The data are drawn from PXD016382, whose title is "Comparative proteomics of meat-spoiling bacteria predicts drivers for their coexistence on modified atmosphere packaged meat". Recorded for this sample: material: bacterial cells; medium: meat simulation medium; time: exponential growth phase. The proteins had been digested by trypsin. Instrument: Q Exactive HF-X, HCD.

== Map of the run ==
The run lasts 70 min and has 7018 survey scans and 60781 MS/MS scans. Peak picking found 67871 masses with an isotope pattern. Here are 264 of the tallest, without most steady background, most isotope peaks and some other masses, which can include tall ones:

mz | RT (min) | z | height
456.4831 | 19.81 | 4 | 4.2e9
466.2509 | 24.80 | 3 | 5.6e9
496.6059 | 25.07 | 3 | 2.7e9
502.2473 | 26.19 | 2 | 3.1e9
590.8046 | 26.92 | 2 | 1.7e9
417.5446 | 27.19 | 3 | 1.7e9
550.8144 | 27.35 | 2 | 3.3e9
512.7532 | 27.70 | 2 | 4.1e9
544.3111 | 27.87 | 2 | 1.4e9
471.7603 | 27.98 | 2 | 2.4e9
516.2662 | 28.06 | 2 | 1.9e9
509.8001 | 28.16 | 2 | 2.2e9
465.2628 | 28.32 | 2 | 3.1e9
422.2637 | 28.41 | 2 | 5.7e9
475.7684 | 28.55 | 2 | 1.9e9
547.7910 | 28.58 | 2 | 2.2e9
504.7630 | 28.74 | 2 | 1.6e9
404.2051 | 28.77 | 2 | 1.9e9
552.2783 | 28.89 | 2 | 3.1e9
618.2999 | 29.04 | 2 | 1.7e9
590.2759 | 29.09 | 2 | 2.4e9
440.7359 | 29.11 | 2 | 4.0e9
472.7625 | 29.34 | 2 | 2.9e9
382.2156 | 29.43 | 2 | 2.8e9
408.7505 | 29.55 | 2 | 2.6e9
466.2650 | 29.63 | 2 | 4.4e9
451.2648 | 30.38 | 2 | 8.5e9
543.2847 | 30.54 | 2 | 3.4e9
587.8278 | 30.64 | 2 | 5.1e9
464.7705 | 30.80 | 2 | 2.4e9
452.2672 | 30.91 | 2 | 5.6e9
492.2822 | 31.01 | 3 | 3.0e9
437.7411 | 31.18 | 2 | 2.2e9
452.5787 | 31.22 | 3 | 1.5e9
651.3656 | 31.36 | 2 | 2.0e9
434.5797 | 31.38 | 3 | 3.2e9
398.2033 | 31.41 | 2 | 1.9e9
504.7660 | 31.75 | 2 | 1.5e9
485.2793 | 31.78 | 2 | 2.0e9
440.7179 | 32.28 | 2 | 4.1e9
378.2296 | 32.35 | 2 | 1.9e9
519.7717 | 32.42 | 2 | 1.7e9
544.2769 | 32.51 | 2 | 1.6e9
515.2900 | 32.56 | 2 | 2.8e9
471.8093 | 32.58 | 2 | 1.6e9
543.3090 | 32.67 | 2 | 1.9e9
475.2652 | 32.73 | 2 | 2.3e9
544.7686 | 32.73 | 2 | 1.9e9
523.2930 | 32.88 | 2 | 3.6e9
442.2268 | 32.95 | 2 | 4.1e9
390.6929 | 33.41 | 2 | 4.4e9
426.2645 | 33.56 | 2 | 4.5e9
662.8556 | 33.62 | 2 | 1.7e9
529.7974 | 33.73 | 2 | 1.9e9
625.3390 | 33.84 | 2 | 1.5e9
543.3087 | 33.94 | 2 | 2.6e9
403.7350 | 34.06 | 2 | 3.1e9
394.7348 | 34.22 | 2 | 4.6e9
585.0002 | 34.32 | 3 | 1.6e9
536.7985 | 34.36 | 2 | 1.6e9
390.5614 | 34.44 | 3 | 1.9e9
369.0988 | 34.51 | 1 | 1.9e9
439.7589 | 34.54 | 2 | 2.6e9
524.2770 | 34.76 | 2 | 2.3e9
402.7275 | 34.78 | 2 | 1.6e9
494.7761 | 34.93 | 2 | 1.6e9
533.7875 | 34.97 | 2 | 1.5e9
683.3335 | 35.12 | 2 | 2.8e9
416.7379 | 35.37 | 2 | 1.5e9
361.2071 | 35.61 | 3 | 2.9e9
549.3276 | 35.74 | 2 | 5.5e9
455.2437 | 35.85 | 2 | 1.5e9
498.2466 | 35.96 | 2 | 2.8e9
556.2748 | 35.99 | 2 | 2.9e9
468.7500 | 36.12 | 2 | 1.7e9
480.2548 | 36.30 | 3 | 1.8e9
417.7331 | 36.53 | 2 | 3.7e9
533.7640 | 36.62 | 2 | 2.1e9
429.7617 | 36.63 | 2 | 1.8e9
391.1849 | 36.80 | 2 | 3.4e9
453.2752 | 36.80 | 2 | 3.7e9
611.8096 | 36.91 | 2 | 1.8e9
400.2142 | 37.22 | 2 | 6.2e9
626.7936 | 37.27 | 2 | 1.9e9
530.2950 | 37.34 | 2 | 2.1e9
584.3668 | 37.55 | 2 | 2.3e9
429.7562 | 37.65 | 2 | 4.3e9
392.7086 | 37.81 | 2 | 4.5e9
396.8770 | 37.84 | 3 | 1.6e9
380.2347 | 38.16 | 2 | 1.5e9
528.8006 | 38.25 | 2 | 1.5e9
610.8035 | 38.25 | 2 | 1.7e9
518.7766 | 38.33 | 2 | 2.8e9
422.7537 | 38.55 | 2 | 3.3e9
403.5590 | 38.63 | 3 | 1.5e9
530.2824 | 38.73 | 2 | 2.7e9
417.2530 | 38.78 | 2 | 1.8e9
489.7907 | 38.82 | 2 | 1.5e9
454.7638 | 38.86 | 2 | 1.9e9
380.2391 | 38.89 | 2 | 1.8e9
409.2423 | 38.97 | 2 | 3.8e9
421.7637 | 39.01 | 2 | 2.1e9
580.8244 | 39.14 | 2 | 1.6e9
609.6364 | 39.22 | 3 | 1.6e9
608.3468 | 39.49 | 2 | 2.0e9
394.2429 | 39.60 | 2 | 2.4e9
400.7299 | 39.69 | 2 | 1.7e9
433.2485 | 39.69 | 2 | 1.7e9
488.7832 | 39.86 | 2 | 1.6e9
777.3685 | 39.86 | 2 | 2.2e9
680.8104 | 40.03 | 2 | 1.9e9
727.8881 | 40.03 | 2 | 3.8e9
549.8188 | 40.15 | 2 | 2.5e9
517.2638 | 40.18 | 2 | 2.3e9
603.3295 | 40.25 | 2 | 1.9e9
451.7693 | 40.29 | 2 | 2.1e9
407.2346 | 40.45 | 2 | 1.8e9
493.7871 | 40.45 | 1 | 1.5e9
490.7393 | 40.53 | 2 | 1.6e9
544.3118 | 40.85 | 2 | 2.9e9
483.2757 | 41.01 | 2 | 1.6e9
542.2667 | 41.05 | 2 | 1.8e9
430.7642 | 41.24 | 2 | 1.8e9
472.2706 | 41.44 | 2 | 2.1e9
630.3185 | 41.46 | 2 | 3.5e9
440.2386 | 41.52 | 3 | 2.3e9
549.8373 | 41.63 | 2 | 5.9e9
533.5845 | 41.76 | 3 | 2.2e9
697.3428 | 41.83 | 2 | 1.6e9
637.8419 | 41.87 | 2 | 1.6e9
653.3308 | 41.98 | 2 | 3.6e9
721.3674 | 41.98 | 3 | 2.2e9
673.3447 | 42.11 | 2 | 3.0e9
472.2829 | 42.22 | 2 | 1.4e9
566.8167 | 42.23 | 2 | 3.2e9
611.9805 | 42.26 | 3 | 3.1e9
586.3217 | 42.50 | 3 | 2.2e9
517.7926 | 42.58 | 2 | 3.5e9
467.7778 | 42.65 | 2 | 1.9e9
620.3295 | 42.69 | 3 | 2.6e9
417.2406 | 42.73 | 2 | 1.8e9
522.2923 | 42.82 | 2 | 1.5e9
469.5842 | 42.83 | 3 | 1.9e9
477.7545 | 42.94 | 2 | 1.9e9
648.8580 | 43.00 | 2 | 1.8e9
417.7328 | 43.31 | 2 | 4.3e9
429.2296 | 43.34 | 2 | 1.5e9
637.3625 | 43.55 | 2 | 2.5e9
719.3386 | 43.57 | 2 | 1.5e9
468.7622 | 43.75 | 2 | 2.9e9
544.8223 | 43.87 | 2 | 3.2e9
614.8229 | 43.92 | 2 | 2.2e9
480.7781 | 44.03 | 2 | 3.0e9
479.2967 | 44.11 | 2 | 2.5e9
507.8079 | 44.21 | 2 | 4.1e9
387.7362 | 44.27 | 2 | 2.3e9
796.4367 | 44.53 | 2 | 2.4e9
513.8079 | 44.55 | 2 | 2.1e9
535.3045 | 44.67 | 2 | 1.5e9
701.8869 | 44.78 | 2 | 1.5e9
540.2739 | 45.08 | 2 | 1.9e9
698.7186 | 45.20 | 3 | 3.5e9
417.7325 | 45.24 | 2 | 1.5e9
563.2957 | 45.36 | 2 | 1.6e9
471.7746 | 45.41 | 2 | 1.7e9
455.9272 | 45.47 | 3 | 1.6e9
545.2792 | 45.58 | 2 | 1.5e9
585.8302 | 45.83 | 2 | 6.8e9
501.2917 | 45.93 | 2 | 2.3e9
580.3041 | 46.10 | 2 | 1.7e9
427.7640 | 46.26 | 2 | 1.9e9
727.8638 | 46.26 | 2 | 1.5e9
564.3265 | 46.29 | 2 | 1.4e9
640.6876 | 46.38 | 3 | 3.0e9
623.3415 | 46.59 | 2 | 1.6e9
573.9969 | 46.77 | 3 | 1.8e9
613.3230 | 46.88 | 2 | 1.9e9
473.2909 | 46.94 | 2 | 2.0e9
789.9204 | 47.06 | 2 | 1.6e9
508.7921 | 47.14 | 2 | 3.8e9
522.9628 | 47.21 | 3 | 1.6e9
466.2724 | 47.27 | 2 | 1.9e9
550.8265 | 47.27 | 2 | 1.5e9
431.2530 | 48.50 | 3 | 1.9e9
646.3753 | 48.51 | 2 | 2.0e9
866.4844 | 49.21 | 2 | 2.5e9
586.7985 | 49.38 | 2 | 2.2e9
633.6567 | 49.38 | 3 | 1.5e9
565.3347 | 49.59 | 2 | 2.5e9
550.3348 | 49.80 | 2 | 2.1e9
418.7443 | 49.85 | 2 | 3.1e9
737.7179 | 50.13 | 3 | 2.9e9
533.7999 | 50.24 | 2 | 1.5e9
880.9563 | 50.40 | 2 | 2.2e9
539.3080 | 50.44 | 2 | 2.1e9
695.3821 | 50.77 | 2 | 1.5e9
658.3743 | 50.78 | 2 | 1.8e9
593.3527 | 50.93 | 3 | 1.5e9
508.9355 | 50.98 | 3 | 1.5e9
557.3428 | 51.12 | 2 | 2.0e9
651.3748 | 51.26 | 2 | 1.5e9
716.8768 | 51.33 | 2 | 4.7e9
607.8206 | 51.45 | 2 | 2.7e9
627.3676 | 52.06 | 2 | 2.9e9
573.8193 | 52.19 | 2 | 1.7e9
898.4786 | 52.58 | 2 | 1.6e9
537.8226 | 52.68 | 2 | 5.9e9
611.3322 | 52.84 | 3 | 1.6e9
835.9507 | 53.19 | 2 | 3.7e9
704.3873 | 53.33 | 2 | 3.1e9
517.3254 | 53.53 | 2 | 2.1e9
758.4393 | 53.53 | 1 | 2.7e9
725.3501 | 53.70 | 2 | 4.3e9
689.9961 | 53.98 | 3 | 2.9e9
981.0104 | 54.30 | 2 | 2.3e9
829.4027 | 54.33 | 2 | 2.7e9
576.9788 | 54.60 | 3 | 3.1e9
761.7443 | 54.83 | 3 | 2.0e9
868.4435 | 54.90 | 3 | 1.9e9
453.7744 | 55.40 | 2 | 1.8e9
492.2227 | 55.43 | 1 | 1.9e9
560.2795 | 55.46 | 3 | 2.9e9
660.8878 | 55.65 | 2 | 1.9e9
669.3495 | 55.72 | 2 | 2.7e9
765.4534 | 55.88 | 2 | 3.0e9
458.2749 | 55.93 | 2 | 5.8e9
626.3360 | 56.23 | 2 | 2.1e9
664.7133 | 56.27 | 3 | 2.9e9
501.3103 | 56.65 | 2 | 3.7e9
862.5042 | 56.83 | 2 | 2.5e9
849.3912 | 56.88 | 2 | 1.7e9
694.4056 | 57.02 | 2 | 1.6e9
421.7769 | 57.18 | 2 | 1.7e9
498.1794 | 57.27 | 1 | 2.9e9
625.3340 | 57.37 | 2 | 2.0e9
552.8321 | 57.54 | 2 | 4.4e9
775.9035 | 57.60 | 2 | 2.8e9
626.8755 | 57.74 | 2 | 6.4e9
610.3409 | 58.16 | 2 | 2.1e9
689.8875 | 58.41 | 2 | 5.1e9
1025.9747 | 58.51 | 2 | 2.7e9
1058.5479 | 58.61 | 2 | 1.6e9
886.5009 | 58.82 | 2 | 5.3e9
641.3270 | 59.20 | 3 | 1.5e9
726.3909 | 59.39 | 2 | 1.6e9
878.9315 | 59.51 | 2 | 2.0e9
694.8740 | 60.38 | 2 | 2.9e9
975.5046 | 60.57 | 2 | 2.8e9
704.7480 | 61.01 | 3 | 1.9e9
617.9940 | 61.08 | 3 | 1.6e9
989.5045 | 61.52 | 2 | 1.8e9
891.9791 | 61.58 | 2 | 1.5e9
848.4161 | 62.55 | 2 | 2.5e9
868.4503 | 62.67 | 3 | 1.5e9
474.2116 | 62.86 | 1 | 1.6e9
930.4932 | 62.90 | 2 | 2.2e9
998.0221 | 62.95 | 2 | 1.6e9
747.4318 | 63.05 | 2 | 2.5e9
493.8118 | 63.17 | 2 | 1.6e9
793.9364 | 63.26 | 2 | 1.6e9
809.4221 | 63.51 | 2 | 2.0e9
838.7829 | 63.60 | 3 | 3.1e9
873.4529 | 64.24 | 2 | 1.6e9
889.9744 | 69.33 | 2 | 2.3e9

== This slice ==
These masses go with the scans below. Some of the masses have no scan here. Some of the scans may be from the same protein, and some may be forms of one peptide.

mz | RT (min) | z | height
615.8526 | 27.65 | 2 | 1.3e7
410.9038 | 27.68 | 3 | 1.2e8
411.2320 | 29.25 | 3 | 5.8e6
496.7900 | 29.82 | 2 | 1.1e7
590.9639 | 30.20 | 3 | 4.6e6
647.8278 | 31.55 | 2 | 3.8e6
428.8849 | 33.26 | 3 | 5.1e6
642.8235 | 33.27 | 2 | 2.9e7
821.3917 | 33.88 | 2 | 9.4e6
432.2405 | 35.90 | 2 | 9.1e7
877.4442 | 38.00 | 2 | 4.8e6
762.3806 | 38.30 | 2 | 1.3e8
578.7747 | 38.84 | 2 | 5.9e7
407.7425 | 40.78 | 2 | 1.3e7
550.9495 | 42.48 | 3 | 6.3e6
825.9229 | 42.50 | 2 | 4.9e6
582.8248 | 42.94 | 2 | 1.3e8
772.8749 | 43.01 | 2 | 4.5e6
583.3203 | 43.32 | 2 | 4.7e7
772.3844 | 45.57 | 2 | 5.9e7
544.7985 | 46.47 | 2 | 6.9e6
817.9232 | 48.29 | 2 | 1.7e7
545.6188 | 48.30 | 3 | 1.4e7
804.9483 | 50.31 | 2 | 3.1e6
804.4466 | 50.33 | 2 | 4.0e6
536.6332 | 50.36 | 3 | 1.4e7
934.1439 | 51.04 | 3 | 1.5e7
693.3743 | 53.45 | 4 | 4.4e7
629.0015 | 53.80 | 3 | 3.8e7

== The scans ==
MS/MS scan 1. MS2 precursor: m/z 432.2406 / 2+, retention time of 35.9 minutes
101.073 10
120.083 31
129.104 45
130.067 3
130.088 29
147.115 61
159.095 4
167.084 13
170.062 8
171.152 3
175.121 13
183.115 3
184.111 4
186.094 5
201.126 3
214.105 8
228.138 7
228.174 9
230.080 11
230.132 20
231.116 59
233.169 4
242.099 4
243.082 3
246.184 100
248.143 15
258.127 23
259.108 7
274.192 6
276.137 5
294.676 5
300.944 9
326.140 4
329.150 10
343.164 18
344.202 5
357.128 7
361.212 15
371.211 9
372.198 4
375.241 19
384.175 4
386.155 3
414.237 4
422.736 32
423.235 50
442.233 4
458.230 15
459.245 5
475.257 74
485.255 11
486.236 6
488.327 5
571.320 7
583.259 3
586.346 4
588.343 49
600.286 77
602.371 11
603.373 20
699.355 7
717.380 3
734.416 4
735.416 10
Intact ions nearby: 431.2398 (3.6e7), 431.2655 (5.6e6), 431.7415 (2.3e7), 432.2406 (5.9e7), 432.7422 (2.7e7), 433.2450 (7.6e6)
Fragment matches:
y1 +K: 147.115
y2 +V: 246.184
y3 +D: 361.212
y4 +N: 475.257
y5 +I: 588.343
y5^2+: 294.676
y6 +F: 735.416
b2 +QF: 276.137
y1-H2O: 129.104
y1-NH3: 130.088
y2-H2O: 228.174
y4-NH3: 458.230
y5-NH3: 571.320
b2-H2O: 258.127
b2-NH3: 259.108
b3-H2O: 371.211
b3-NH3: 372.198
b4-H2O: 485.255
b4-NH3: 486.236
b5-H2O: 600.286
b6-H2O: 699.355
a1: 101.073
a2: 248.143
p-H2O^2+: 423.235
int(IN): 228.138
int(ND): 230.080
int(NDV): 329.150
int(IND): 343.164
int(INDV): 442.233
F immonium: 120.083
Potential peptides:
  QFINDVK (prob. 0.99)
Source protein: Foldase protein PrsA (prsA, A0AB35FX26)

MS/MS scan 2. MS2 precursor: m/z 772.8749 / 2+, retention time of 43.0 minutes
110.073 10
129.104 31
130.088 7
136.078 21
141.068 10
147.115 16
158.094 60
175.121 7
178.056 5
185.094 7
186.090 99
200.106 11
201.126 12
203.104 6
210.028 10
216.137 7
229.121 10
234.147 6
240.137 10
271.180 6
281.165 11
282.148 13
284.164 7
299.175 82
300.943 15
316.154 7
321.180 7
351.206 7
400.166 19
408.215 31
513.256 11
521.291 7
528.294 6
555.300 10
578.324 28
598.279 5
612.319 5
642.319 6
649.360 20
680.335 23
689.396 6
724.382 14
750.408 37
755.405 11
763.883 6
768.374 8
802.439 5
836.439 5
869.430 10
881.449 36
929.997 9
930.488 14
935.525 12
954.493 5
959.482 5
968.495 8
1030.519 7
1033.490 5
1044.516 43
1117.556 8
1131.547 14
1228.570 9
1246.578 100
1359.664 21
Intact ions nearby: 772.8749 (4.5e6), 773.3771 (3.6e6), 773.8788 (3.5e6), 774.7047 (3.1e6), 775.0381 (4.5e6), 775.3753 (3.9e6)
Fragment matches:
y1 +K: 147.115
y2 +S: 234.147
y3 +S: 321.180
y4 +S: 408.215
y6 +GI: 578.324
y7 +A: 649.360
y8 +T: 750.408
y9 +M: 881.449
y10 +Y: 1044.516
y11 +S: 1131.547
y12 +N(deam): 1246.578
y13 +L: 1359.664
y13^2+: 680.335
b2 +NA: 186.090
b3 +L: 299.175
y1-H2O: 129.104
y1-NH3: 130.088
y2-H2O: 216.137
y12-H2O: 1228.570
b3-H2O: 281.165
b3-NH3: 282.148
a2: 158.094
a3: 271.180
int(IS): 201.126
int(LN(deam)): 229.121
int(LN(deam)S): 316.154
Y immonium: 136.078
Potential peptides:
  NALN(deam)SYMTAGISSSK (prob. 0.99)
Source protein: Foldase protein PrsA (prsA, A0AB35FX26)

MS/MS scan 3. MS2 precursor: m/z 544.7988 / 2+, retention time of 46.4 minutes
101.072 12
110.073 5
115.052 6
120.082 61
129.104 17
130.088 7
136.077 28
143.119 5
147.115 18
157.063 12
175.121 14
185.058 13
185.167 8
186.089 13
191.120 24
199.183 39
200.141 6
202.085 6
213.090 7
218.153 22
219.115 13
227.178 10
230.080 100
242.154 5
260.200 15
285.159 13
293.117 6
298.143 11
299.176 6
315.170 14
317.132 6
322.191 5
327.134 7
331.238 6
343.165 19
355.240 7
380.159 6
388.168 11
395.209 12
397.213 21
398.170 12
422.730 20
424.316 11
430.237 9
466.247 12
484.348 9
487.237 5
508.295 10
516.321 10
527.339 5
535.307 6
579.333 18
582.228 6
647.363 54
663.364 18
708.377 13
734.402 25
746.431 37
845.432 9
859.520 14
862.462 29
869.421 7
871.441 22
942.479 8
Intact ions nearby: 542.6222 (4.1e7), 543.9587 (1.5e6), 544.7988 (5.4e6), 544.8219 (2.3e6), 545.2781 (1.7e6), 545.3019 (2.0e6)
Fragment matches:
y1 +K: 147.115
y2 +I: 260.200
y3 +A: 331.238
y5 +NA: 516.321
y6 +M: 647.363
y7 +V: 746.431
y8 +L: 859.520
b2 +NN(deam): 230.080
b3 +L: 343.165
b9: 942.479
y1-H2O: 129.104
y1-NH3: 130.088
a2: 202.085
a3: 315.170
int(MNA): 317.132
int(MNAA): 388.168
Potential peptides:
  NN(deam)LVMNAAIK (prob. 0.70)
  N(deam)NLVMNAAIK (prob. 0.30)
Localization is not certain.
Source protein: Foldase protein PrsA (prsA, A0AB35FX26)

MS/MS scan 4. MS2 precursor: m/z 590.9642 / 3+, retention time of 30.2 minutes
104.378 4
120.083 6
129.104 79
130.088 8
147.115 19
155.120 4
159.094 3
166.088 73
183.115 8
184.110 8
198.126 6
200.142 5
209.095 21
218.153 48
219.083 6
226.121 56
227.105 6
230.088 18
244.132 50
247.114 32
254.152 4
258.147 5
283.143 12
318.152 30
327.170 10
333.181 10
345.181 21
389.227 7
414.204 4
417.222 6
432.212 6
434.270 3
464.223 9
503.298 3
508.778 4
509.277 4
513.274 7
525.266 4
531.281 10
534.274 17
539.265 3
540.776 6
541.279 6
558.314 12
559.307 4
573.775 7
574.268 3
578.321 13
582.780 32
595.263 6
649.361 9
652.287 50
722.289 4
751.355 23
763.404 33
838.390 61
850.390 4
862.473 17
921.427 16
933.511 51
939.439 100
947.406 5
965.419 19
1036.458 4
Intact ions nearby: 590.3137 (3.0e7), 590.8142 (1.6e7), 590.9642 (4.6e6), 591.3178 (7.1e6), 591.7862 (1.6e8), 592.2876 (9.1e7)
Fragment matches: no ion series assigned
Potential peptides: no peptide assigned

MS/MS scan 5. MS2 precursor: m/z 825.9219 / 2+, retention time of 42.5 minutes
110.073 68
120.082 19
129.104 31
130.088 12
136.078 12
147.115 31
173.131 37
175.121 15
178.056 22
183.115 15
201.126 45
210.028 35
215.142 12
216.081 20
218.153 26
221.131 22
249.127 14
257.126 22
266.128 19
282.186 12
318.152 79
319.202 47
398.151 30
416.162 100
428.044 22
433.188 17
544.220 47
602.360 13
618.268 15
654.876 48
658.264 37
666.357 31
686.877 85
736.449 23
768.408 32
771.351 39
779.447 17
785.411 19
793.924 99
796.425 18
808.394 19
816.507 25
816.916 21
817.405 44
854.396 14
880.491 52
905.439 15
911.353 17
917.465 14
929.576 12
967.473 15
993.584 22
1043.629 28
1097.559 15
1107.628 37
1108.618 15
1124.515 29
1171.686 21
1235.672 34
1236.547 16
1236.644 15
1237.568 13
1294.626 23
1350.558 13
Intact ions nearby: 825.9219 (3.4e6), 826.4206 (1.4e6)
Fragment matches:
y1 +K: 147.115
y2 +A: 218.153
y3 +T: 319.202
y6 +SM(ox)I: 666.357
y7 +I: 779.447
y8 +T: 880.491
y9 +I: 993.584
y10 +N: 1107.628
y11 +Q: 1235.672
y12^2+ +H: 686.877
y13^2+ +Y: 768.408
b3 +DYH: 416.162
b4 +Q: 544.220
b5 +N: 658.264
b6 +I: 771.351
y1-H2O: 129.104
y1-NH3: 130.088
y2-NH3: 201.126
y6-CH4SO: 602.360
y9-CH4SO: 929.576
y10-CH4SO: 1043.629
y11-CH4SO: 1171.686
y12-CH4SO^2+: 654.876
b3-H2O: 398.151
b7-H2O: 854.396
b8-H2O: 967.473
p-CH4SO^2+: 793.924
p-H2O^2+: 816.916
p-NH3^2+: 817.405
int(IT): 215.142
int(HQ): 266.128
H immonium: 110.073
Y immonium: 136.078
Potential peptides:
  DYHQNITISM(ox)ITAK (prob. 0.99)
Source protein: Foldase protein PrsA (prsA, A0AB35FX26)

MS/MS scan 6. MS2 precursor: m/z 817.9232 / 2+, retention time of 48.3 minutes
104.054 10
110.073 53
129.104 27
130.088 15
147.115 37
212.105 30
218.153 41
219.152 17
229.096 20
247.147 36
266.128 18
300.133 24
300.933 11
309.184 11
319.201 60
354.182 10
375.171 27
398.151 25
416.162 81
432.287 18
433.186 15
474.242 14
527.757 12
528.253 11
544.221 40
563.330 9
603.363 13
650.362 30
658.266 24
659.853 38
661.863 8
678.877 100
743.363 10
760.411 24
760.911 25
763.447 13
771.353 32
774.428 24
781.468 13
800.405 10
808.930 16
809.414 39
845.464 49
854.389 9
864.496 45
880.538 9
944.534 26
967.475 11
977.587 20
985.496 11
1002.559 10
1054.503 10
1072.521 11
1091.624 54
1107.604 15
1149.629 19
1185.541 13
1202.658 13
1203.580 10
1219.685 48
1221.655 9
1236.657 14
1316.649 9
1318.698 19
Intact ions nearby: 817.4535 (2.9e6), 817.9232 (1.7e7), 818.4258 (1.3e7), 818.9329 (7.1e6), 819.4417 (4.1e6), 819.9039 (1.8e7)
Against scan 5, the neutral mass is about 16.00 Da lighter. Shared peaks include that scan's b3, b4, b5, b6, y1, y2 and y3. Moved by the same mass: scan 5's y6 to 650.362, y7 to 763.447, y8 to 864.496, y9 to 977.587, y10 to 1091.624.
Fragment matches:
y1 +K: 147.115
y2 +A: 218.153
y3 +T: 319.201
y4 +I: 432.287
y5 +M: 563.330
y6 +S: 650.362
y7 +I: 763.447
y8 +T: 864.496
y9 +I: 977.587
y10 +N: 1091.624
y11 +Q: 1219.685
y12^2+ +H: 678.877
y13^2+ +Y: 760.411
b3 +DYH: 416.162
b4 +Q: 544.221
b5 +N: 658.266
b6 +I: 771.353
b9 +TIS: 1072.521
b11 +MI: 1316.649
y1-H2O: 129.104
y1-NH3: 130.088
y11-NH3: 1202.658
b3-H2O: 398.151
b7-H2O: 854.389
b8-H2O: 967.475
b9-H2O: 1054.503
b9-H2O^2+: 527.757
b9-NH3^2+: 528.253
b10-H2O: 1185.541
p-NH3^2+: 809.414
int(HQ): 266.128
M immonium: 104.054
H immonium: 110.073
y13^2+ isotope: 760.911
Potential peptides:
  DYHQNITISMITAK (prob. 0.99)
Source protein: Foldase protein PrsA (prsA, A0AB35FX26)

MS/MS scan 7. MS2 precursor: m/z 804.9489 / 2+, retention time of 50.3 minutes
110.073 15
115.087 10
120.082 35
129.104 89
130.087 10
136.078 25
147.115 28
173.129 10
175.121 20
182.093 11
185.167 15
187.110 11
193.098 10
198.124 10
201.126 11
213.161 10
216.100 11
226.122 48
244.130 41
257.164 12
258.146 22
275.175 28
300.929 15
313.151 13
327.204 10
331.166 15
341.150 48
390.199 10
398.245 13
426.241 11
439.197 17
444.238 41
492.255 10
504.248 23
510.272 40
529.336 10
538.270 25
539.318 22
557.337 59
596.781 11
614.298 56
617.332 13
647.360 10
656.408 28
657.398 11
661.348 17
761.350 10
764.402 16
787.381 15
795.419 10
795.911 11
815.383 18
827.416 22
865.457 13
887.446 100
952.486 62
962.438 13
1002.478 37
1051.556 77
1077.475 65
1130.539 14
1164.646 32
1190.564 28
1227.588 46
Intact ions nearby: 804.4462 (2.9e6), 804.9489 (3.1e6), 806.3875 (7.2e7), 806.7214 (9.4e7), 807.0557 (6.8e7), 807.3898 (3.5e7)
Fragment matches:
y1 +K: 147.115
y2 +Q: 275.175
y3 +D: 390.199
y4 +N: 504.248
y5 +L: 617.332
y6 +F: 764.402
y7 +T: 865.457
y8 +S: 952.486
y9 +V: 1051.556
y10 +I: 1164.646
b2 +LS: 201.126
b5 +DKI: 557.337
b6 +V: 656.408
y1-H2O: 129.104
y1-NH3: 130.087
y2-H2O: 257.164
y2-NH3: 258.146
b4-H2O: 426.241
a2: 173.129
int(SDK): 331.166
F immonium: 120.082
Potential peptides:
  LSDKIVSTFLNDQK selected as M+1 (prob. 0.99)
Source protein: Foldase protein PrsA (prsA, A0AB35FX26)

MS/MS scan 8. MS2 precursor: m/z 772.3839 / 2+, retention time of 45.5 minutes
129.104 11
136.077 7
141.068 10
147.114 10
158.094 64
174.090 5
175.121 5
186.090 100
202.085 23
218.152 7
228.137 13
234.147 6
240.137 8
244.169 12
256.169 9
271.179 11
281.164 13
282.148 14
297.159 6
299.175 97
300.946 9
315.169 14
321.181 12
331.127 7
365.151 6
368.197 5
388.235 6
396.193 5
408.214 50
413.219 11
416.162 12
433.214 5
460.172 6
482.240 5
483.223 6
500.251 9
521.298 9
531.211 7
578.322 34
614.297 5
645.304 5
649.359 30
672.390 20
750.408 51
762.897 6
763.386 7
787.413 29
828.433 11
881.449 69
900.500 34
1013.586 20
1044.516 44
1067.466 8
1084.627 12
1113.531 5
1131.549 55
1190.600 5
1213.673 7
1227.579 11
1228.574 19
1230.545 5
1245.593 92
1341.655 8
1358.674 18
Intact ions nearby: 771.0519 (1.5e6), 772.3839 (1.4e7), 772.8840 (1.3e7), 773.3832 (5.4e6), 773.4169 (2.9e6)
Compared with scan 2, this peptide measures about 0.98 Da lighter. The peaks in common include scan 2's y3, y4, y6, y7, y8, y9, y10 and y11. Moved by the same mass: scan 2's y12 to 1245.593, y13 to 1358.674.
Fragment matches:
y1 +K: 147.114
y2 +S: 234.147
y3 +S: 321.181
y4 +S: 408.214
y5 +I: 521.298
y6 +G: 578.322
y7 +A: 649.359
y8 +T: 750.408
y9 +M: 881.449
y10 +Y: 1044.516
y11 +S: 1131.549
y12 +N: 1245.593
y13 +L: 1358.674
b2 +NA: 186.090
b3 +L: 299.175
b4 +N: 413.219
b5 +S: 500.251
y1-H2O: 129.104
y11-H2O: 1113.531
y12-H2O: 1227.579
y12-NH3: 1228.574
y12-H2O^2+: 614.297
y13-NH3: 1341.655
b3-H2O: 281.164
b3-NH3: 282.148
b4-NH3: 396.193
b5-H2O: 482.240
b5-NH3: 483.223
b6-H2O: 645.304
a2: 158.094
a3: 271.179
p-H2O^2+: 763.386
int(NS-CO): 174.090
int(NS): 202.085
int(LN): 228.137
int(LNS-H2O): 297.159
int(LNS): 315.169
int(NSY): 365.151
Y immonium: 136.077
Potential peptides:
  NALNSYMTAGISSSK (prob. 0.99)
Source protein: Foldase protein PrsA (prsA, A0AB35FX26)

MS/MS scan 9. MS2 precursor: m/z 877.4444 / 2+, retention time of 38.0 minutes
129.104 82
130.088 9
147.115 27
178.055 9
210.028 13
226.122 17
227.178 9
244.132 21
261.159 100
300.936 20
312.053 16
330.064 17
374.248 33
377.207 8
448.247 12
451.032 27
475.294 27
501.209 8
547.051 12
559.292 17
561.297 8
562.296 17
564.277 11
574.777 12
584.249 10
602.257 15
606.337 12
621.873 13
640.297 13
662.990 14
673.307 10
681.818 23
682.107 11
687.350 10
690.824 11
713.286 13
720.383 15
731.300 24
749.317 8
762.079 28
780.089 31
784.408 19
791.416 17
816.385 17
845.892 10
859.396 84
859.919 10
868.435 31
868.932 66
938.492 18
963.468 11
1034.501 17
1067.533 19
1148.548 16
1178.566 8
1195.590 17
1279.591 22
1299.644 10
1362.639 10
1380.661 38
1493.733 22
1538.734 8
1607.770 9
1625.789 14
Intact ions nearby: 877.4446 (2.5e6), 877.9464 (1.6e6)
Fragment matches:
y1 +K: 147.115
y2 +N: 261.159
y3 +I: 374.248
y4 +T: 475.294
y5 +M: 606.337
y6 +N: 720.383
y7 +A: 791.416
y8 +F: 938.492
y9 +E: 1067.533
y10 +Q: 1195.590
y12 +GQ: 1380.661
y14 +SA: 1538.734
y15 +S: 1625.789
b6: 559.292
b7 +Q: 687.350
b8 +E: 816.385
b9 +F: 963.468
b10 +A: 1034.501
b11 +N: 1148.548
b11^2+: 574.777
b12 +M: 1279.591
b12^2+: 640.297
b13^2+ +T: 690.824
b14 +I: 1493.733
b15 +N: 1607.770
y1-H2O: 129.104
y1-NH3: 130.088
y2-NH3: 244.132
y10-NH3: 1178.566
b13-H2O: 1362.639
b13-H2O^2+: 681.818
p-H2O^2+: 868.435
p-NH3^2+: 868.932
Potential peptides:
  KSSAGQQEFANMTINK (prob. 0.99)
Source protein: Foldase protein PrsA (prsA, A0AB35FX26)

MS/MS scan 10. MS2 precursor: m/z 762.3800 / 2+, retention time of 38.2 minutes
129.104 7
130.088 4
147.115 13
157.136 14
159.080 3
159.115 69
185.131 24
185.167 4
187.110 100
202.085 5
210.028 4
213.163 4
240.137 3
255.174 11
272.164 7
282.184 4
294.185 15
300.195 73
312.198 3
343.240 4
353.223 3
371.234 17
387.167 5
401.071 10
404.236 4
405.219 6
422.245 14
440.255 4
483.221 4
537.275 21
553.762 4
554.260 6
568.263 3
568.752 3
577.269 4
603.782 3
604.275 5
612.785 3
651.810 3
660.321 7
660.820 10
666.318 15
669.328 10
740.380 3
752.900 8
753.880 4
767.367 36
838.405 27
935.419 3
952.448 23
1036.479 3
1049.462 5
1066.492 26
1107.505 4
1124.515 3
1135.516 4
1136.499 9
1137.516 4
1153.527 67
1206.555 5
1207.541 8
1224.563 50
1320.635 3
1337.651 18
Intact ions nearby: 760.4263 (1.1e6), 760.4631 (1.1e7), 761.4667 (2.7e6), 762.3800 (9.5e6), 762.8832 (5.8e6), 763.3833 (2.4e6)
Fragment matches:
y1 +K: 147.115
y2 +F: 294.185
y3 +Q: 422.245
y4 +D: 537.275
y5 +E: 666.318
y6 +T: 767.367
y7 +A: 838.405
y8 +N: 952.448
y9 +N: 1066.492
y10 +S: 1153.527
y10^2+: 577.269
y11 +A: 1224.563
y11^2+: 612.785
y12 +L: 1337.651
y12^2+: 669.328
b2 +SV: 187.110
b3 +L: 300.195
b4 +A: 371.234
y1-H2O: 129.104
y1-NH3: 130.088
y3-H2O: 404.236
y3-NH3: 405.219
y8-NH3: 935.419
y9-NH3: 1049.462
y10-H2O: 1135.516
y10-NH3: 1136.499
y10-H2O^2+: 568.263
y10-NH3^2+: 568.752
y11-H2O: 1206.555
y11-NH3: 1207.541
y11-H2O^2+: 603.782
y11-NH3^2+: 604.275
y12-H2O^2+: 660.321
y12-NH3^2+: 660.820
b3-H2O: 282.184
b4-H2O: 353.223
b5-H2O: 440.255
a2: 159.115
a4: 343.240
int(LA-CO): 157.136
int(AS): 159.080
int(LA): 185.131
int(VL-CO): 185.167
int(SN): 202.085
int(VL): 213.163
int(LAS): 272.164
int(ASNN): 387.167
Potential peptides:
  SVLASNNATEDQFK (prob. 0.99)
Source protein: Foldase protein PrsA (prsA, A0AB35FX26)

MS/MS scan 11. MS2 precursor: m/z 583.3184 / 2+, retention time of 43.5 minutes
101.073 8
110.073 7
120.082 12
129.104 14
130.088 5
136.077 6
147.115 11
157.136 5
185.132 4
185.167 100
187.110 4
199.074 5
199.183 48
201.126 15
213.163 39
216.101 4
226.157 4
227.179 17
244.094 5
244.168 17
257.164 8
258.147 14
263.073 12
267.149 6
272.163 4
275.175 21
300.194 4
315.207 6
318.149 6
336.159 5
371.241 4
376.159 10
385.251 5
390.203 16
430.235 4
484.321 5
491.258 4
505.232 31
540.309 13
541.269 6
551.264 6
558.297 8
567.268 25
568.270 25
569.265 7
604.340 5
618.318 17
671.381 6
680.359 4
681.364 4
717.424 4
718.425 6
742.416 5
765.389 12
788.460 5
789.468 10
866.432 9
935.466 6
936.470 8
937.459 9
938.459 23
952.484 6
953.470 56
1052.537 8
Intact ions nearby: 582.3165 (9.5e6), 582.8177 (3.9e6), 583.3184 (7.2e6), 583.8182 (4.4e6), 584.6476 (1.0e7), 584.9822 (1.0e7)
Fragment matches:
y1 +K: 147.115
y2 +Q: 275.175
y3 +D: 390.203
y4 +N(deam): 505.232
y5 +L: 618.318
y6 +F: 765.389
y7 +T: 866.432
y8 +S: 953.470
y9 +V: 1052.537
b2 +IV: 213.163
b3 +S: 300.194
y1-H2O: 129.104
y1-NH3: 130.088
y2-H2O: 257.164
y2-NH3: 258.147
y8-H2O: 935.466
a2: 185.167
int(VS): 187.110
int(DQ-CO): 216.101
int(DQ): 244.094
int(STF-H2O): 318.149
int(STF): 336.159
Q immonium: 101.073
F immonium: 120.082
Potential peptides:
  IVSTFLN(deam)DQK (prob. 0.99)
Source protein: Foldase protein PrsA (prsA, A0AB35FX26)

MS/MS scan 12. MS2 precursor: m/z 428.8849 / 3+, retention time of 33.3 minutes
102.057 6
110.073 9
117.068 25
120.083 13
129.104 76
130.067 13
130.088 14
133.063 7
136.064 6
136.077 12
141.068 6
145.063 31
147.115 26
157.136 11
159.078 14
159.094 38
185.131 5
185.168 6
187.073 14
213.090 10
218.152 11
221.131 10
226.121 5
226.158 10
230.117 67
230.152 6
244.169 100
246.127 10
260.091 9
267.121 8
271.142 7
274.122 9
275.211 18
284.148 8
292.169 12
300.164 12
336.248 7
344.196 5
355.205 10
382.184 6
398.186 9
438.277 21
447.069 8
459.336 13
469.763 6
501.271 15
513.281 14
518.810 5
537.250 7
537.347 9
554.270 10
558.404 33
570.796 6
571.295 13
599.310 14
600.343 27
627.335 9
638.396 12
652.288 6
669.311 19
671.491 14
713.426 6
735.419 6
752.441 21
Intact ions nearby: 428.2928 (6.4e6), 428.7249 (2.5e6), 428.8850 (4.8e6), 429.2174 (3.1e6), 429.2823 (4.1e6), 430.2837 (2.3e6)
Fragment matches:
y1 +K: 147.115
y2 +K: 275.211
y3 +Y: 438.277
y4 +V: 537.347
y5 +T: 638.396
y6 +N: 752.441
y7^2+ +W: 469.763
y8^2+ +S: 513.281
y9^2+ +D: 570.796
y10^2+ +G: 599.310
b2 +SG: 145.063
b3 +D: 260.091
y1-H2O: 129.104
y1-NH3: 130.088
y6-NH3: 735.419
a2: 117.068
Y immonium: 136.077
W immonium: 159.094
Potential peptides:
  SGDSWNTVYKK (prob. 0.99)
Source protein: Foldase protein PrsA (prsA, A0AB35FX26)

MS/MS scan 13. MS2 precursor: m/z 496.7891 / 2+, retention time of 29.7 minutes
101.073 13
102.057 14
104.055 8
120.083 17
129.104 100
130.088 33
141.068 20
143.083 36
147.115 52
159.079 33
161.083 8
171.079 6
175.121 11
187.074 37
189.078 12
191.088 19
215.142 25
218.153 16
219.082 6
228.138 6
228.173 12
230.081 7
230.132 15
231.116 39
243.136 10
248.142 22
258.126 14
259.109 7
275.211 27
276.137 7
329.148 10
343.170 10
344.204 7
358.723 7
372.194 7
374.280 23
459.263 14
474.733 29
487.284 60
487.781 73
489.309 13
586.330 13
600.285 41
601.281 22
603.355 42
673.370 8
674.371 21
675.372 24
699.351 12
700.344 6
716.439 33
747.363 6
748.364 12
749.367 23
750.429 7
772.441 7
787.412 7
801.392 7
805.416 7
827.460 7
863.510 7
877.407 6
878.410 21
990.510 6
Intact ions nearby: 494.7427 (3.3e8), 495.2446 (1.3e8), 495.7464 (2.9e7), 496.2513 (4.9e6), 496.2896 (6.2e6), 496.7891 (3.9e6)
Fragment matches:
y1 +K: 147.115
y2 +K: 275.211
y3 +V: 374.280
y4 +D: 489.309
y5 +N: 603.355
y6 +I: 716.439
y6^2+: 358.723
y7 +F: 863.510
b2 +QF: 276.137
y1-H2O: 129.104
y1-NH3: 130.088
y5-NH3: 586.330
b2-H2O: 258.126
b2-NH3: 259.109
b3-NH3: 372.194
b5-H2O: 600.285
b6-H2O: 699.351
b6-NH3: 700.344
a1: 101.073
a2: 248.142
p-H2O^2+: 487.284
int(NDV): 329.148
F immonium: 120.083
Potential peptides:
  QFINDVKK selected as M+1 (prob. 0.99)
Source protein: Foldase protein PrsA (prsA, A0AB35FX26)

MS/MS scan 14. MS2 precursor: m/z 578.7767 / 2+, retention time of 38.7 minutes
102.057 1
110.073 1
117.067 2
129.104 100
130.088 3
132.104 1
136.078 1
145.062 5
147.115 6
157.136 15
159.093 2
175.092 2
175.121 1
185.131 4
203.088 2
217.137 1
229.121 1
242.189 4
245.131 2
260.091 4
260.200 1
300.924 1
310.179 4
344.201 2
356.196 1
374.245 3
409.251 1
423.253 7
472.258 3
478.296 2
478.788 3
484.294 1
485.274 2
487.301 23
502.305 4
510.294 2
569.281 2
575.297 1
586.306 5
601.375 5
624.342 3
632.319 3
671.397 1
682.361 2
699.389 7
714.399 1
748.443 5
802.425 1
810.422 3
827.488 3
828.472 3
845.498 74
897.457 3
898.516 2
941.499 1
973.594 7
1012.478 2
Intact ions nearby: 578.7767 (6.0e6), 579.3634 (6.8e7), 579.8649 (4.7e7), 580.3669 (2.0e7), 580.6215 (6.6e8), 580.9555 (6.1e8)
Against scan 12, the neutral mass is about 128.09 Da lighter. Shared peaks include that scan's b2, b3 and y1. Moved by the same mass: that scan's y3 to 310.179 (y2 here), y4 to 409.251 (y3 here), y5 to 510.294 (y4 here), y6 to 624.342 (y5 here).
Fragment matches:
y1 +K: 147.115
y2 +Y: 310.179
y3 +V: 409.251
y4 +T: 510.294
y5 +N: 624.342
y6 +W: 810.422
y7 +S: 897.457
y8 +D: 1012.478
b2 +SG: 145.062
b3 +D: 260.091
y1-H2O: 129.104
y1-NH3: 130.088
a2: 117.067
Y immonium: 136.078
W immonium: 159.093
Potential peptides:
  SGDSWNTVYK (prob. 0.90)
Source protein: Foldase protein PrsA (prsA, A0AB35FX26)
Looks chimeric with: AIKPFVQNIK (2+), giving b2 185.131, y2 260.200, y3 374.245, y4 502.305, y5 601.375, y6 748.443, y7 845.498, y8 973.594

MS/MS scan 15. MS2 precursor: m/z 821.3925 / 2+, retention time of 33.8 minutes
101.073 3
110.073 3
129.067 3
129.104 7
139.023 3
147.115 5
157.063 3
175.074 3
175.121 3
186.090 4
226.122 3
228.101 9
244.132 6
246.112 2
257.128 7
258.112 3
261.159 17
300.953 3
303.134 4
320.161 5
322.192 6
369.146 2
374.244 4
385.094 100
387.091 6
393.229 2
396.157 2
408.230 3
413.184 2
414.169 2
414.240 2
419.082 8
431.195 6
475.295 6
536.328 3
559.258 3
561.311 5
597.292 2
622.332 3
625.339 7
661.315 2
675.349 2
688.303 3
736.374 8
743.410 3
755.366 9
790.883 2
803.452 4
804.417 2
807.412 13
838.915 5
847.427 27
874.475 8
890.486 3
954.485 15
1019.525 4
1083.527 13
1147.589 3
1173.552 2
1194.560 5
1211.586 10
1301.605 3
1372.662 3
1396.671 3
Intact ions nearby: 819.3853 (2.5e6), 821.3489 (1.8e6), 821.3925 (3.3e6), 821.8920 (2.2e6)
Against scan 9, this peptide measures about 112.10 Da lighter. The peaks in common include that scan's y1, y2, y3 and y4.
Fragment matches:
y1 +K: 147.115
y2 +N: 261.159
y3 +I: 374.244
y4 +T: 475.295
y5 +M(ox): 622.332
y6 +N: 736.374
y7 +A: 807.412
y8 +F: 954.485
y9 +E: 1083.527
y10 +Q: 1211.586
y12 +GQ: 1396.671
b2 +SS: 175.074
b3 +A: 246.112
b4 +G: 303.134
b5 +Q: 431.195
b6 +Q: 559.258
b7 +E: 688.303
y1-H2O: 129.104
y2-NH3: 244.132
y7-CH4SO: 743.410
y8-CH4SO: 890.486
y9-CH4SO: 1019.525
y10-CH4SO: 1147.589
y10-NH3: 1194.560
y10-H2O^2+: 597.292
b2-H2O: 157.063
b3-H2O: 228.101
b5-H2O: 413.184
b5-NH3: 414.169
int(AGQ): 257.128
Q immonium: 101.073
Potential peptides:
  SSAGQQEFANM(ox)TINK (prob. 0.99)
Source protein: Foldase protein PrsA (prsA, A0AB35FX26)

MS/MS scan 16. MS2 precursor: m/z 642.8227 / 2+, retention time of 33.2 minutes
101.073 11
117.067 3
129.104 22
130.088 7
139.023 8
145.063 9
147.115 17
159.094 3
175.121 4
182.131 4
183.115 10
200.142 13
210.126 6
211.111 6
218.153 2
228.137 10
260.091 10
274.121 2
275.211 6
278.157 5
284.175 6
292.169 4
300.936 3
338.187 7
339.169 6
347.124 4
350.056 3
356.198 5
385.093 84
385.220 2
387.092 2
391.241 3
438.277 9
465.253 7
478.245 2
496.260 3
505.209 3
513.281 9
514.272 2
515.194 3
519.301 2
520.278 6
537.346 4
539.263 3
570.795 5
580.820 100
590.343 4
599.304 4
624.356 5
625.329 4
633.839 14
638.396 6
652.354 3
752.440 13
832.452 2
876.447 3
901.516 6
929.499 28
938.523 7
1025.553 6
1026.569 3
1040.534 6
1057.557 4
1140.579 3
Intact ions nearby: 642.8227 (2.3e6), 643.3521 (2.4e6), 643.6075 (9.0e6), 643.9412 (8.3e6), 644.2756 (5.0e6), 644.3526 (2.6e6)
The same neutral mass as scan 12, in a different charge state and at about the same time. Recurring here: scan 12's y2, y3, y4, y5, y6, y8^2+, y9^2+ and y10^2+.
Fragment matches:
y1 +K: 147.115
y2 +K: 275.211
y3 +Y: 438.277
y4 +V: 537.346
y5 +T: 638.396
y6 +N: 752.440
y7 +W: 938.523
y8 +S: 1025.553
y8^2+: 513.281
y9 +D: 1140.579
y9^2+: 570.795
y10^2+ +G: 599.304
b2 +SG: 145.063
b3 +D: 260.091
b4 +S: 347.124
y1-H2O: 129.104
y1-NH3: 130.088
b5-H2O: 515.194
a2: 117.067
W immonium: 159.094
Potential peptides:
  SGDSWNTVYKK (prob. 0.99)
Source protein: Foldase protein PrsA (prsA, A0AB35FX26)
Looks chimeric with: QVQPNQAQIMK (2+), giving b2 228.137, y2 278.157, b3 356.198, y3 391.241, y4 519.301, y5 590.343, y8 929.499, y9 1057.557

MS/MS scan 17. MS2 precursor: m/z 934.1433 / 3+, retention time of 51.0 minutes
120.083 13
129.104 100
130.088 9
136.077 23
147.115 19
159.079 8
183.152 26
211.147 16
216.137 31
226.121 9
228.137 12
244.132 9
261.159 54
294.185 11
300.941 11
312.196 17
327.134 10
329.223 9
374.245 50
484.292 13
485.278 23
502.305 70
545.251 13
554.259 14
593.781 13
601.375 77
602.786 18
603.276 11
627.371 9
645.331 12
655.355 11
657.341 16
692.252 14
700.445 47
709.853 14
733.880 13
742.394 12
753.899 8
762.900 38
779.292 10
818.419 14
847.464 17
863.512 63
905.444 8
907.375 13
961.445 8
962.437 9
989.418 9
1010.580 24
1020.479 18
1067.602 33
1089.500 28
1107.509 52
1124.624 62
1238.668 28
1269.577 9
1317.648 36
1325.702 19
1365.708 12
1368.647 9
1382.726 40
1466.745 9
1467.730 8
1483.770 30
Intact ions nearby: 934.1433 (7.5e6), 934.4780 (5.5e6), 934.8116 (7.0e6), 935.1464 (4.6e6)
Fragment matches:
y1 +K: 147.115
y2 +N: 261.159
y3 +L: 374.245
y4 +Q: 502.305
y5 +V: 601.375
y6 +V: 700.445
y7 +Y: 863.512
y8 +F: 1010.580
y9 +G: 1067.602
y10 +G: 1124.624
y11 +N: 1238.668
y12 +S: 1325.702
y13 +G: 1382.726
y14 +T: 1483.770
y14^2+: 742.394
y16^2+ +PI: 847.464
b3 +LSK: 329.223
b6 +PND: 655.355
b7 +Y: 818.419
b8 +S: 905.444
b9 +D: 1020.479
b10 +S: 1107.509
b10^2+: 554.259
b11^2+ +P: 602.786
b12 +I: 1317.648
b13^2+ +T: 709.853
y1-H2O: 129.104
y1-NH3: 130.088
y2-NH3: 244.132
y4-H2O: 484.292
y4-NH3: 485.278
y13-NH3: 1365.708
y14-NH3: 1466.745
y14-NH3^2+: 733.880
b3-NH3: 312.196
b10-H2O: 1089.500
b10-H2O^2+: 545.251
b11-H2O^2+: 593.781
int(TG): 159.079
int(PI-CO): 183.152
int(PI): 211.147
int(SK): 216.137
int(VQ): 228.137
int(PND): 327.134
F immonium: 120.083
Y immonium: 136.077
Potential peptides:
  LSKPNDYSDSPITGSNGGFYVVQLNK (prob. 0.99)
Source protein: Foldase protein PrsA (prsA, A0AB35FX26)

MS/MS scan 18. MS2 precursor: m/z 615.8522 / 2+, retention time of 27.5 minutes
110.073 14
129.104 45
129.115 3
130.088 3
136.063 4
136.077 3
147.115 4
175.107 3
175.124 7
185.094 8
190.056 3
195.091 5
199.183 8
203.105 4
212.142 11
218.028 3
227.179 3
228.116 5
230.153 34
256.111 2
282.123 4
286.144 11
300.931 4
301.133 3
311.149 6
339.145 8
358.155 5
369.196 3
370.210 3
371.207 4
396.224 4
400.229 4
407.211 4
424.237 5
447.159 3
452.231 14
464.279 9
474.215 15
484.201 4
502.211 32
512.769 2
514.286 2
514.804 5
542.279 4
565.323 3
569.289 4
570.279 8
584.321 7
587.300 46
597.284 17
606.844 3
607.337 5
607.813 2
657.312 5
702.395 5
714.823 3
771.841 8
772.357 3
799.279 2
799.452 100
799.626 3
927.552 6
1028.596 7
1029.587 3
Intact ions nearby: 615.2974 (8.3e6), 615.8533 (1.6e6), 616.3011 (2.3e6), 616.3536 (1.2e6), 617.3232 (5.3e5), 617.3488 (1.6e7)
Fragment matches:
y1 +R: 175.124
y6: 702.395
y7 +P: 799.452
y7^2+: 400.229
y8 +K: 927.552
y8^2+: 464.279
y9 +T: 1028.596
y9^2+: 514.804
y10^2+ +T: 565.323
b2 +TT: 203.105
y3-NH3: 371.207
b2-H2O: 185.094
b3-H2O: 286.144
a2: 175.107
p-H2O^2+: 606.844
p-NH3^2+: 607.337
R immonium: 129.115
Potential peptides:
  TTTKPSLNNVR (prob. 0.99)
Source protein: Foldase protein PrsA (prsA, A0AB35FX26)

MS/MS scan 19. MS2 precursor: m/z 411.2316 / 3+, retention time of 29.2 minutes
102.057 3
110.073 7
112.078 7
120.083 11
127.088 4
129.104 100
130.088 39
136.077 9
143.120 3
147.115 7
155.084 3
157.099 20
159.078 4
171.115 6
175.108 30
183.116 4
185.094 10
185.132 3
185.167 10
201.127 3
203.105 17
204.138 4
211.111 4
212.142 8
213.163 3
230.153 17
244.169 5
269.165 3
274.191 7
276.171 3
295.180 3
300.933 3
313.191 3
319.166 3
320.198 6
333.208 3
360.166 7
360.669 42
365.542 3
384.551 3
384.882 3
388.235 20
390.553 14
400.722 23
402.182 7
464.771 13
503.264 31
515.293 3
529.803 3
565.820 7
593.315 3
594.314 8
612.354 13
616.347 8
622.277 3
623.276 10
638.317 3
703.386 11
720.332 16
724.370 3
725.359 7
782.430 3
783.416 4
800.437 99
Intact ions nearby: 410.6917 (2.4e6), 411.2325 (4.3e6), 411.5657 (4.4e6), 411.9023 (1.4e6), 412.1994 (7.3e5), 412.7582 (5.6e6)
Relative to scan 18, the neutral mass is about 0.98 Da heavier. The peaks in common include scan 18's b2. Moved by the same mass, divided by the ion's charge: that scan's y6 to 703.386, y7 to 800.437, y7^2+ to 400.722, y8^2+ to 464.771, y9^2+ to 515.293.
Fragment matches:
y2 +VR: 274.191
y3 +N: 388.235
y4 +N(deam): 503.264
y5 +L: 616.347
y6 +S: 703.386
y7 +P: 800.437
y7^2+: 400.722
y8^2+ +K: 464.771
y9^2+ +T: 515.293
y10^2+ +T: 565.820
b2 +TT: 203.105
y7-H2O: 782.430
y7-NH3: 783.416
b2-H2O: 185.094
a2: 175.108
int(KPS-H2O): 295.180
int(KPS): 313.191
Potential peptides:
  TTTKPSLN(deam)NVR (prob. 0.98)
Source protein: Foldase protein PrsA (prsA, A0AB35FX26)

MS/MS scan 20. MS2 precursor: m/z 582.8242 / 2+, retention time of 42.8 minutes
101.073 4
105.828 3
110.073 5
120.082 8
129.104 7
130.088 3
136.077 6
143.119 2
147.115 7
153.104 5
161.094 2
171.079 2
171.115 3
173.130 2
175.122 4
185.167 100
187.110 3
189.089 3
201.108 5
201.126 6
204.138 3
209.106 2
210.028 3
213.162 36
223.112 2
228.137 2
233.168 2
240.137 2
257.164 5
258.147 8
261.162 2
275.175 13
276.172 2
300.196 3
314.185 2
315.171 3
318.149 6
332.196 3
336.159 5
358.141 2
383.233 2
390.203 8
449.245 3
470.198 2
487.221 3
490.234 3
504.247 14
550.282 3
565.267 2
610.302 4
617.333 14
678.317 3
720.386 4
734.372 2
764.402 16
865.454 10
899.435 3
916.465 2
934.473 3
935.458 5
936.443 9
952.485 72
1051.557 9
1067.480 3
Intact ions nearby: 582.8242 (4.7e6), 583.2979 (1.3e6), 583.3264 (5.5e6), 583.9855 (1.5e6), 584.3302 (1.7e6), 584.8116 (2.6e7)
Relative to scan 11, this peptide measures about 0.99 Da lighter. Recurring here: that scan's b2, b3, y1, y2 and y3. Moved by the same mass: that scan's y4 to 504.247, y5 to 617.333, y6 to 764.402, y7 to 865.454, y8 to 952.485.
Fragment matches:
y1 +K: 147.115
y2 +Q: 275.175
y3 +D: 390.203
y4 +N: 504.247
y5 +L: 617.333
y6 +F: 764.402
y7 +T: 865.454
y8 +S: 952.485
y9 +V: 1051.557
b2 +IV: 213.162
b3 +S: 300.196
y1-H2O: 129.104
y1-NH3: 130.088
y2-H2O: 257.164
y2-NH3: 258.147
y4-NH3: 487.221
y8-H2O: 934.473
y8-NH3: 935.458
b4-H2O: 383.233
a2: 185.167
int(ST-CO): 161.094
int(ST-H2O): 171.079
int(VS): 187.110
int(ST): 189.089
int(LN): 228.137
int(FL-CO): 233.168
int(FL): 261.162
int(STF-H2O): 318.149
int(STF): 336.159
int(NDQ): 358.141
int(STFL): 449.245
int(FLND): 490.234
Q immonium: 101.073
F immonium: 120.082
Potential peptides:
  IVSTFLNDQK (prob. 0.99)
Source protein: Foldase protein PrsA (prsA, A0AB35FX26)

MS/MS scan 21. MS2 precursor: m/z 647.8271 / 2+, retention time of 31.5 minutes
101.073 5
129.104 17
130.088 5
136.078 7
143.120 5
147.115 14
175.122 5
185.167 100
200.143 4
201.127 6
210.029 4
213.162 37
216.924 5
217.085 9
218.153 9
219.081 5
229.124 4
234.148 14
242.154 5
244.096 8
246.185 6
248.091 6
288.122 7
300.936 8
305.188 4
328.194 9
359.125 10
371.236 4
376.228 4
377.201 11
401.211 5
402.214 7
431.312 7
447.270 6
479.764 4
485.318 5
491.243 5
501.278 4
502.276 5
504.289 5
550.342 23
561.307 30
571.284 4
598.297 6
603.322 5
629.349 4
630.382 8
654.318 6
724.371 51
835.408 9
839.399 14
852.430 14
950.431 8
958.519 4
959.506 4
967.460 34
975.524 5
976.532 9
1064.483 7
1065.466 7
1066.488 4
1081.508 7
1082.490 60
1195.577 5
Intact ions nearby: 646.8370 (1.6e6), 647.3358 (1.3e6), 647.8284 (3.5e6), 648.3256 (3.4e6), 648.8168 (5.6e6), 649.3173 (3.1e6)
Fragment matches:
y1 +K: 147.115
y2 +S: 234.148
y5 +GNV: 504.289
y6 +G: 561.307
y7 +Y: 724.371
y8 +Q: 852.430
y9 +N(deam): 967.460
y10 +D: 1082.490
y11 +L: 1195.577
y11^2+: 598.297
b2 +VL: 213.162
b3 +D: 328.194
b5 +N(deam)Q: 571.284
y1-H2O: 129.104
y1-NH3: 130.088
y8-NH3: 835.408
y9-NH3: 950.431
y10-H2O: 1064.483
y10-NH3: 1065.466
a2: 185.167
int(LD-CO): 201.127
int(LD): 229.124
int(N(deam)Q): 244.096
int(DN(deam)Q): 359.125
Q immonium: 101.073
Y immonium: 136.078
Potential peptides:
  VLDN(deam)QYGGNVSK (prob. 0.98)
Source protein: Foldase protein PrsA (prsA, A0AB35FX26)

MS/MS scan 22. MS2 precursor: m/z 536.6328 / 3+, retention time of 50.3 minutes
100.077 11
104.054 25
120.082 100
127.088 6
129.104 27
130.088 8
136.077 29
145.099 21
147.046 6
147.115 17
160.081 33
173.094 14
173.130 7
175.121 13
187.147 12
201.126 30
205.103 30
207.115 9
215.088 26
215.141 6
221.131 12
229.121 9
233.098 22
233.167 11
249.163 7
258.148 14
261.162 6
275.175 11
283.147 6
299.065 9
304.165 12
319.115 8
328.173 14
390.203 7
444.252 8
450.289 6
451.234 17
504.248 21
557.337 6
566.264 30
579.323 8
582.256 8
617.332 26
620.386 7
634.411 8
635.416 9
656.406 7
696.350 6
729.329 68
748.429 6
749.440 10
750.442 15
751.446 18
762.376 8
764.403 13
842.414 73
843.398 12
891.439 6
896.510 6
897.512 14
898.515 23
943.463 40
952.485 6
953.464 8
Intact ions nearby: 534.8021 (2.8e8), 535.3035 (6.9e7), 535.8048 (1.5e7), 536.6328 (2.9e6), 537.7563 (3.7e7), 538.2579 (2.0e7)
Compared with scan 20, this peptide measures about 443.24 Da heavier. Recurring here: scan 20's y1, y2, y3, y4, y5, y6 and y8. Moved by the same mass: scan 20's b2 to 656.406 (b6 here).
Fragment matches:
y1 +K: 147.115
y2 +Q: 275.175
y3 +D: 390.203
y4 +N: 504.248
y5 +L: 617.332
y6 +F: 764.403
y8 +ST: 952.485
b2 +LS: 201.126
b4 +DK: 444.252
b5 +I: 557.337
b6 +V: 656.406
y1-H2O: 129.104
y1-NH3: 130.088
y2-NH3: 258.148
a2: 173.130
F immonium: 120.082
Potential peptides:
  LSDKIVSTFLNDQK (prob. 0.99)
Source protein: Foldase protein PrsA (prsA, A0AB35FX26)

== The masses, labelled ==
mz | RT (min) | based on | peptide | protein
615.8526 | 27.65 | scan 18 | TTTKPSLNNVR | prsA
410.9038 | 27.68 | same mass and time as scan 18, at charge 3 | TTTKPSLNNVR | prsA
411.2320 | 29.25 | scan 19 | TTTKPSLN(deam)NVR | prsA
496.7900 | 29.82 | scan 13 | QFINDVKK selected as M+1 | prsA
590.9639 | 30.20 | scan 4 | unlabelled | -
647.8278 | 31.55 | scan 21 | VLDN(deam)QYGGNVSK | prsA
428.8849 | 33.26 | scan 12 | SGDSWNTVYKK | prsA
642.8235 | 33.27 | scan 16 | SGDSWNTVYKK | prsA
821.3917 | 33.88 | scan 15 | SSAGQQEFANM(ox)TINK | prsA
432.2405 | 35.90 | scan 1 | QFINDVK | prsA
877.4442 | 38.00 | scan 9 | KSSAGQQEFANMTINK | prsA
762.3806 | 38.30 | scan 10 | SVLASNNATEDQFK | prsA
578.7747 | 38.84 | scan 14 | SGDSWNTVYK | prsA
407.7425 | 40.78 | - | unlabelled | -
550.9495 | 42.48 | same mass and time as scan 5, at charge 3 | DYHQNITISM(ox)ITAK | prsA
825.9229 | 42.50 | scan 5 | DYHQNITISM(ox)ITAK | prsA
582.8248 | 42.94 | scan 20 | IVSTFLNDQK | prsA
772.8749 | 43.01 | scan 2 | NALN(deam)SYMTAGISSSK | prsA
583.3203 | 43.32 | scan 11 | IVSTFLN(deam)DQK | prsA
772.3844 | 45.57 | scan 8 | NALNSYMTAGISSSK | prsA
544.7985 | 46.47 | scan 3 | NN(deam)LVMNAAIK (site uncertain) | prsA
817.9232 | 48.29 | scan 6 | DYHQNITISMITAK | prsA
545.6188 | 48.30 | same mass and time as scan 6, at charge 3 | DYHQNITISMITAK | prsA
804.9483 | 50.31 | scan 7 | LSDKIVSTFLNDQK selected as M+1 | prsA
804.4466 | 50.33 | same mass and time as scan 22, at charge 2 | LSDKIVSTFLNDQK | prsA
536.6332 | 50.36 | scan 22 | LSDKIVSTFLNDQK | prsA
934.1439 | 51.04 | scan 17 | LSKPNDYSDSPITGSNGGFYVVQLNK | prsA
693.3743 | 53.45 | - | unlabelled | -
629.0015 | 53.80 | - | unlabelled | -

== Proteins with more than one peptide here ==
- Scans 1, 2, 3, 5, 6, 7, 8, 9, 10, 11, 12, 13, 14, 15, 16, 17, 18, 19, 20, 21 and 22: 15 peptides of Foldase protein PrsA (prsA, A0AB35FX26). These scans cover residues 40-74, 94-107, 112-121, 137-150, 164-174, 209-245, 248-261 and 288-302 of its 302 residues.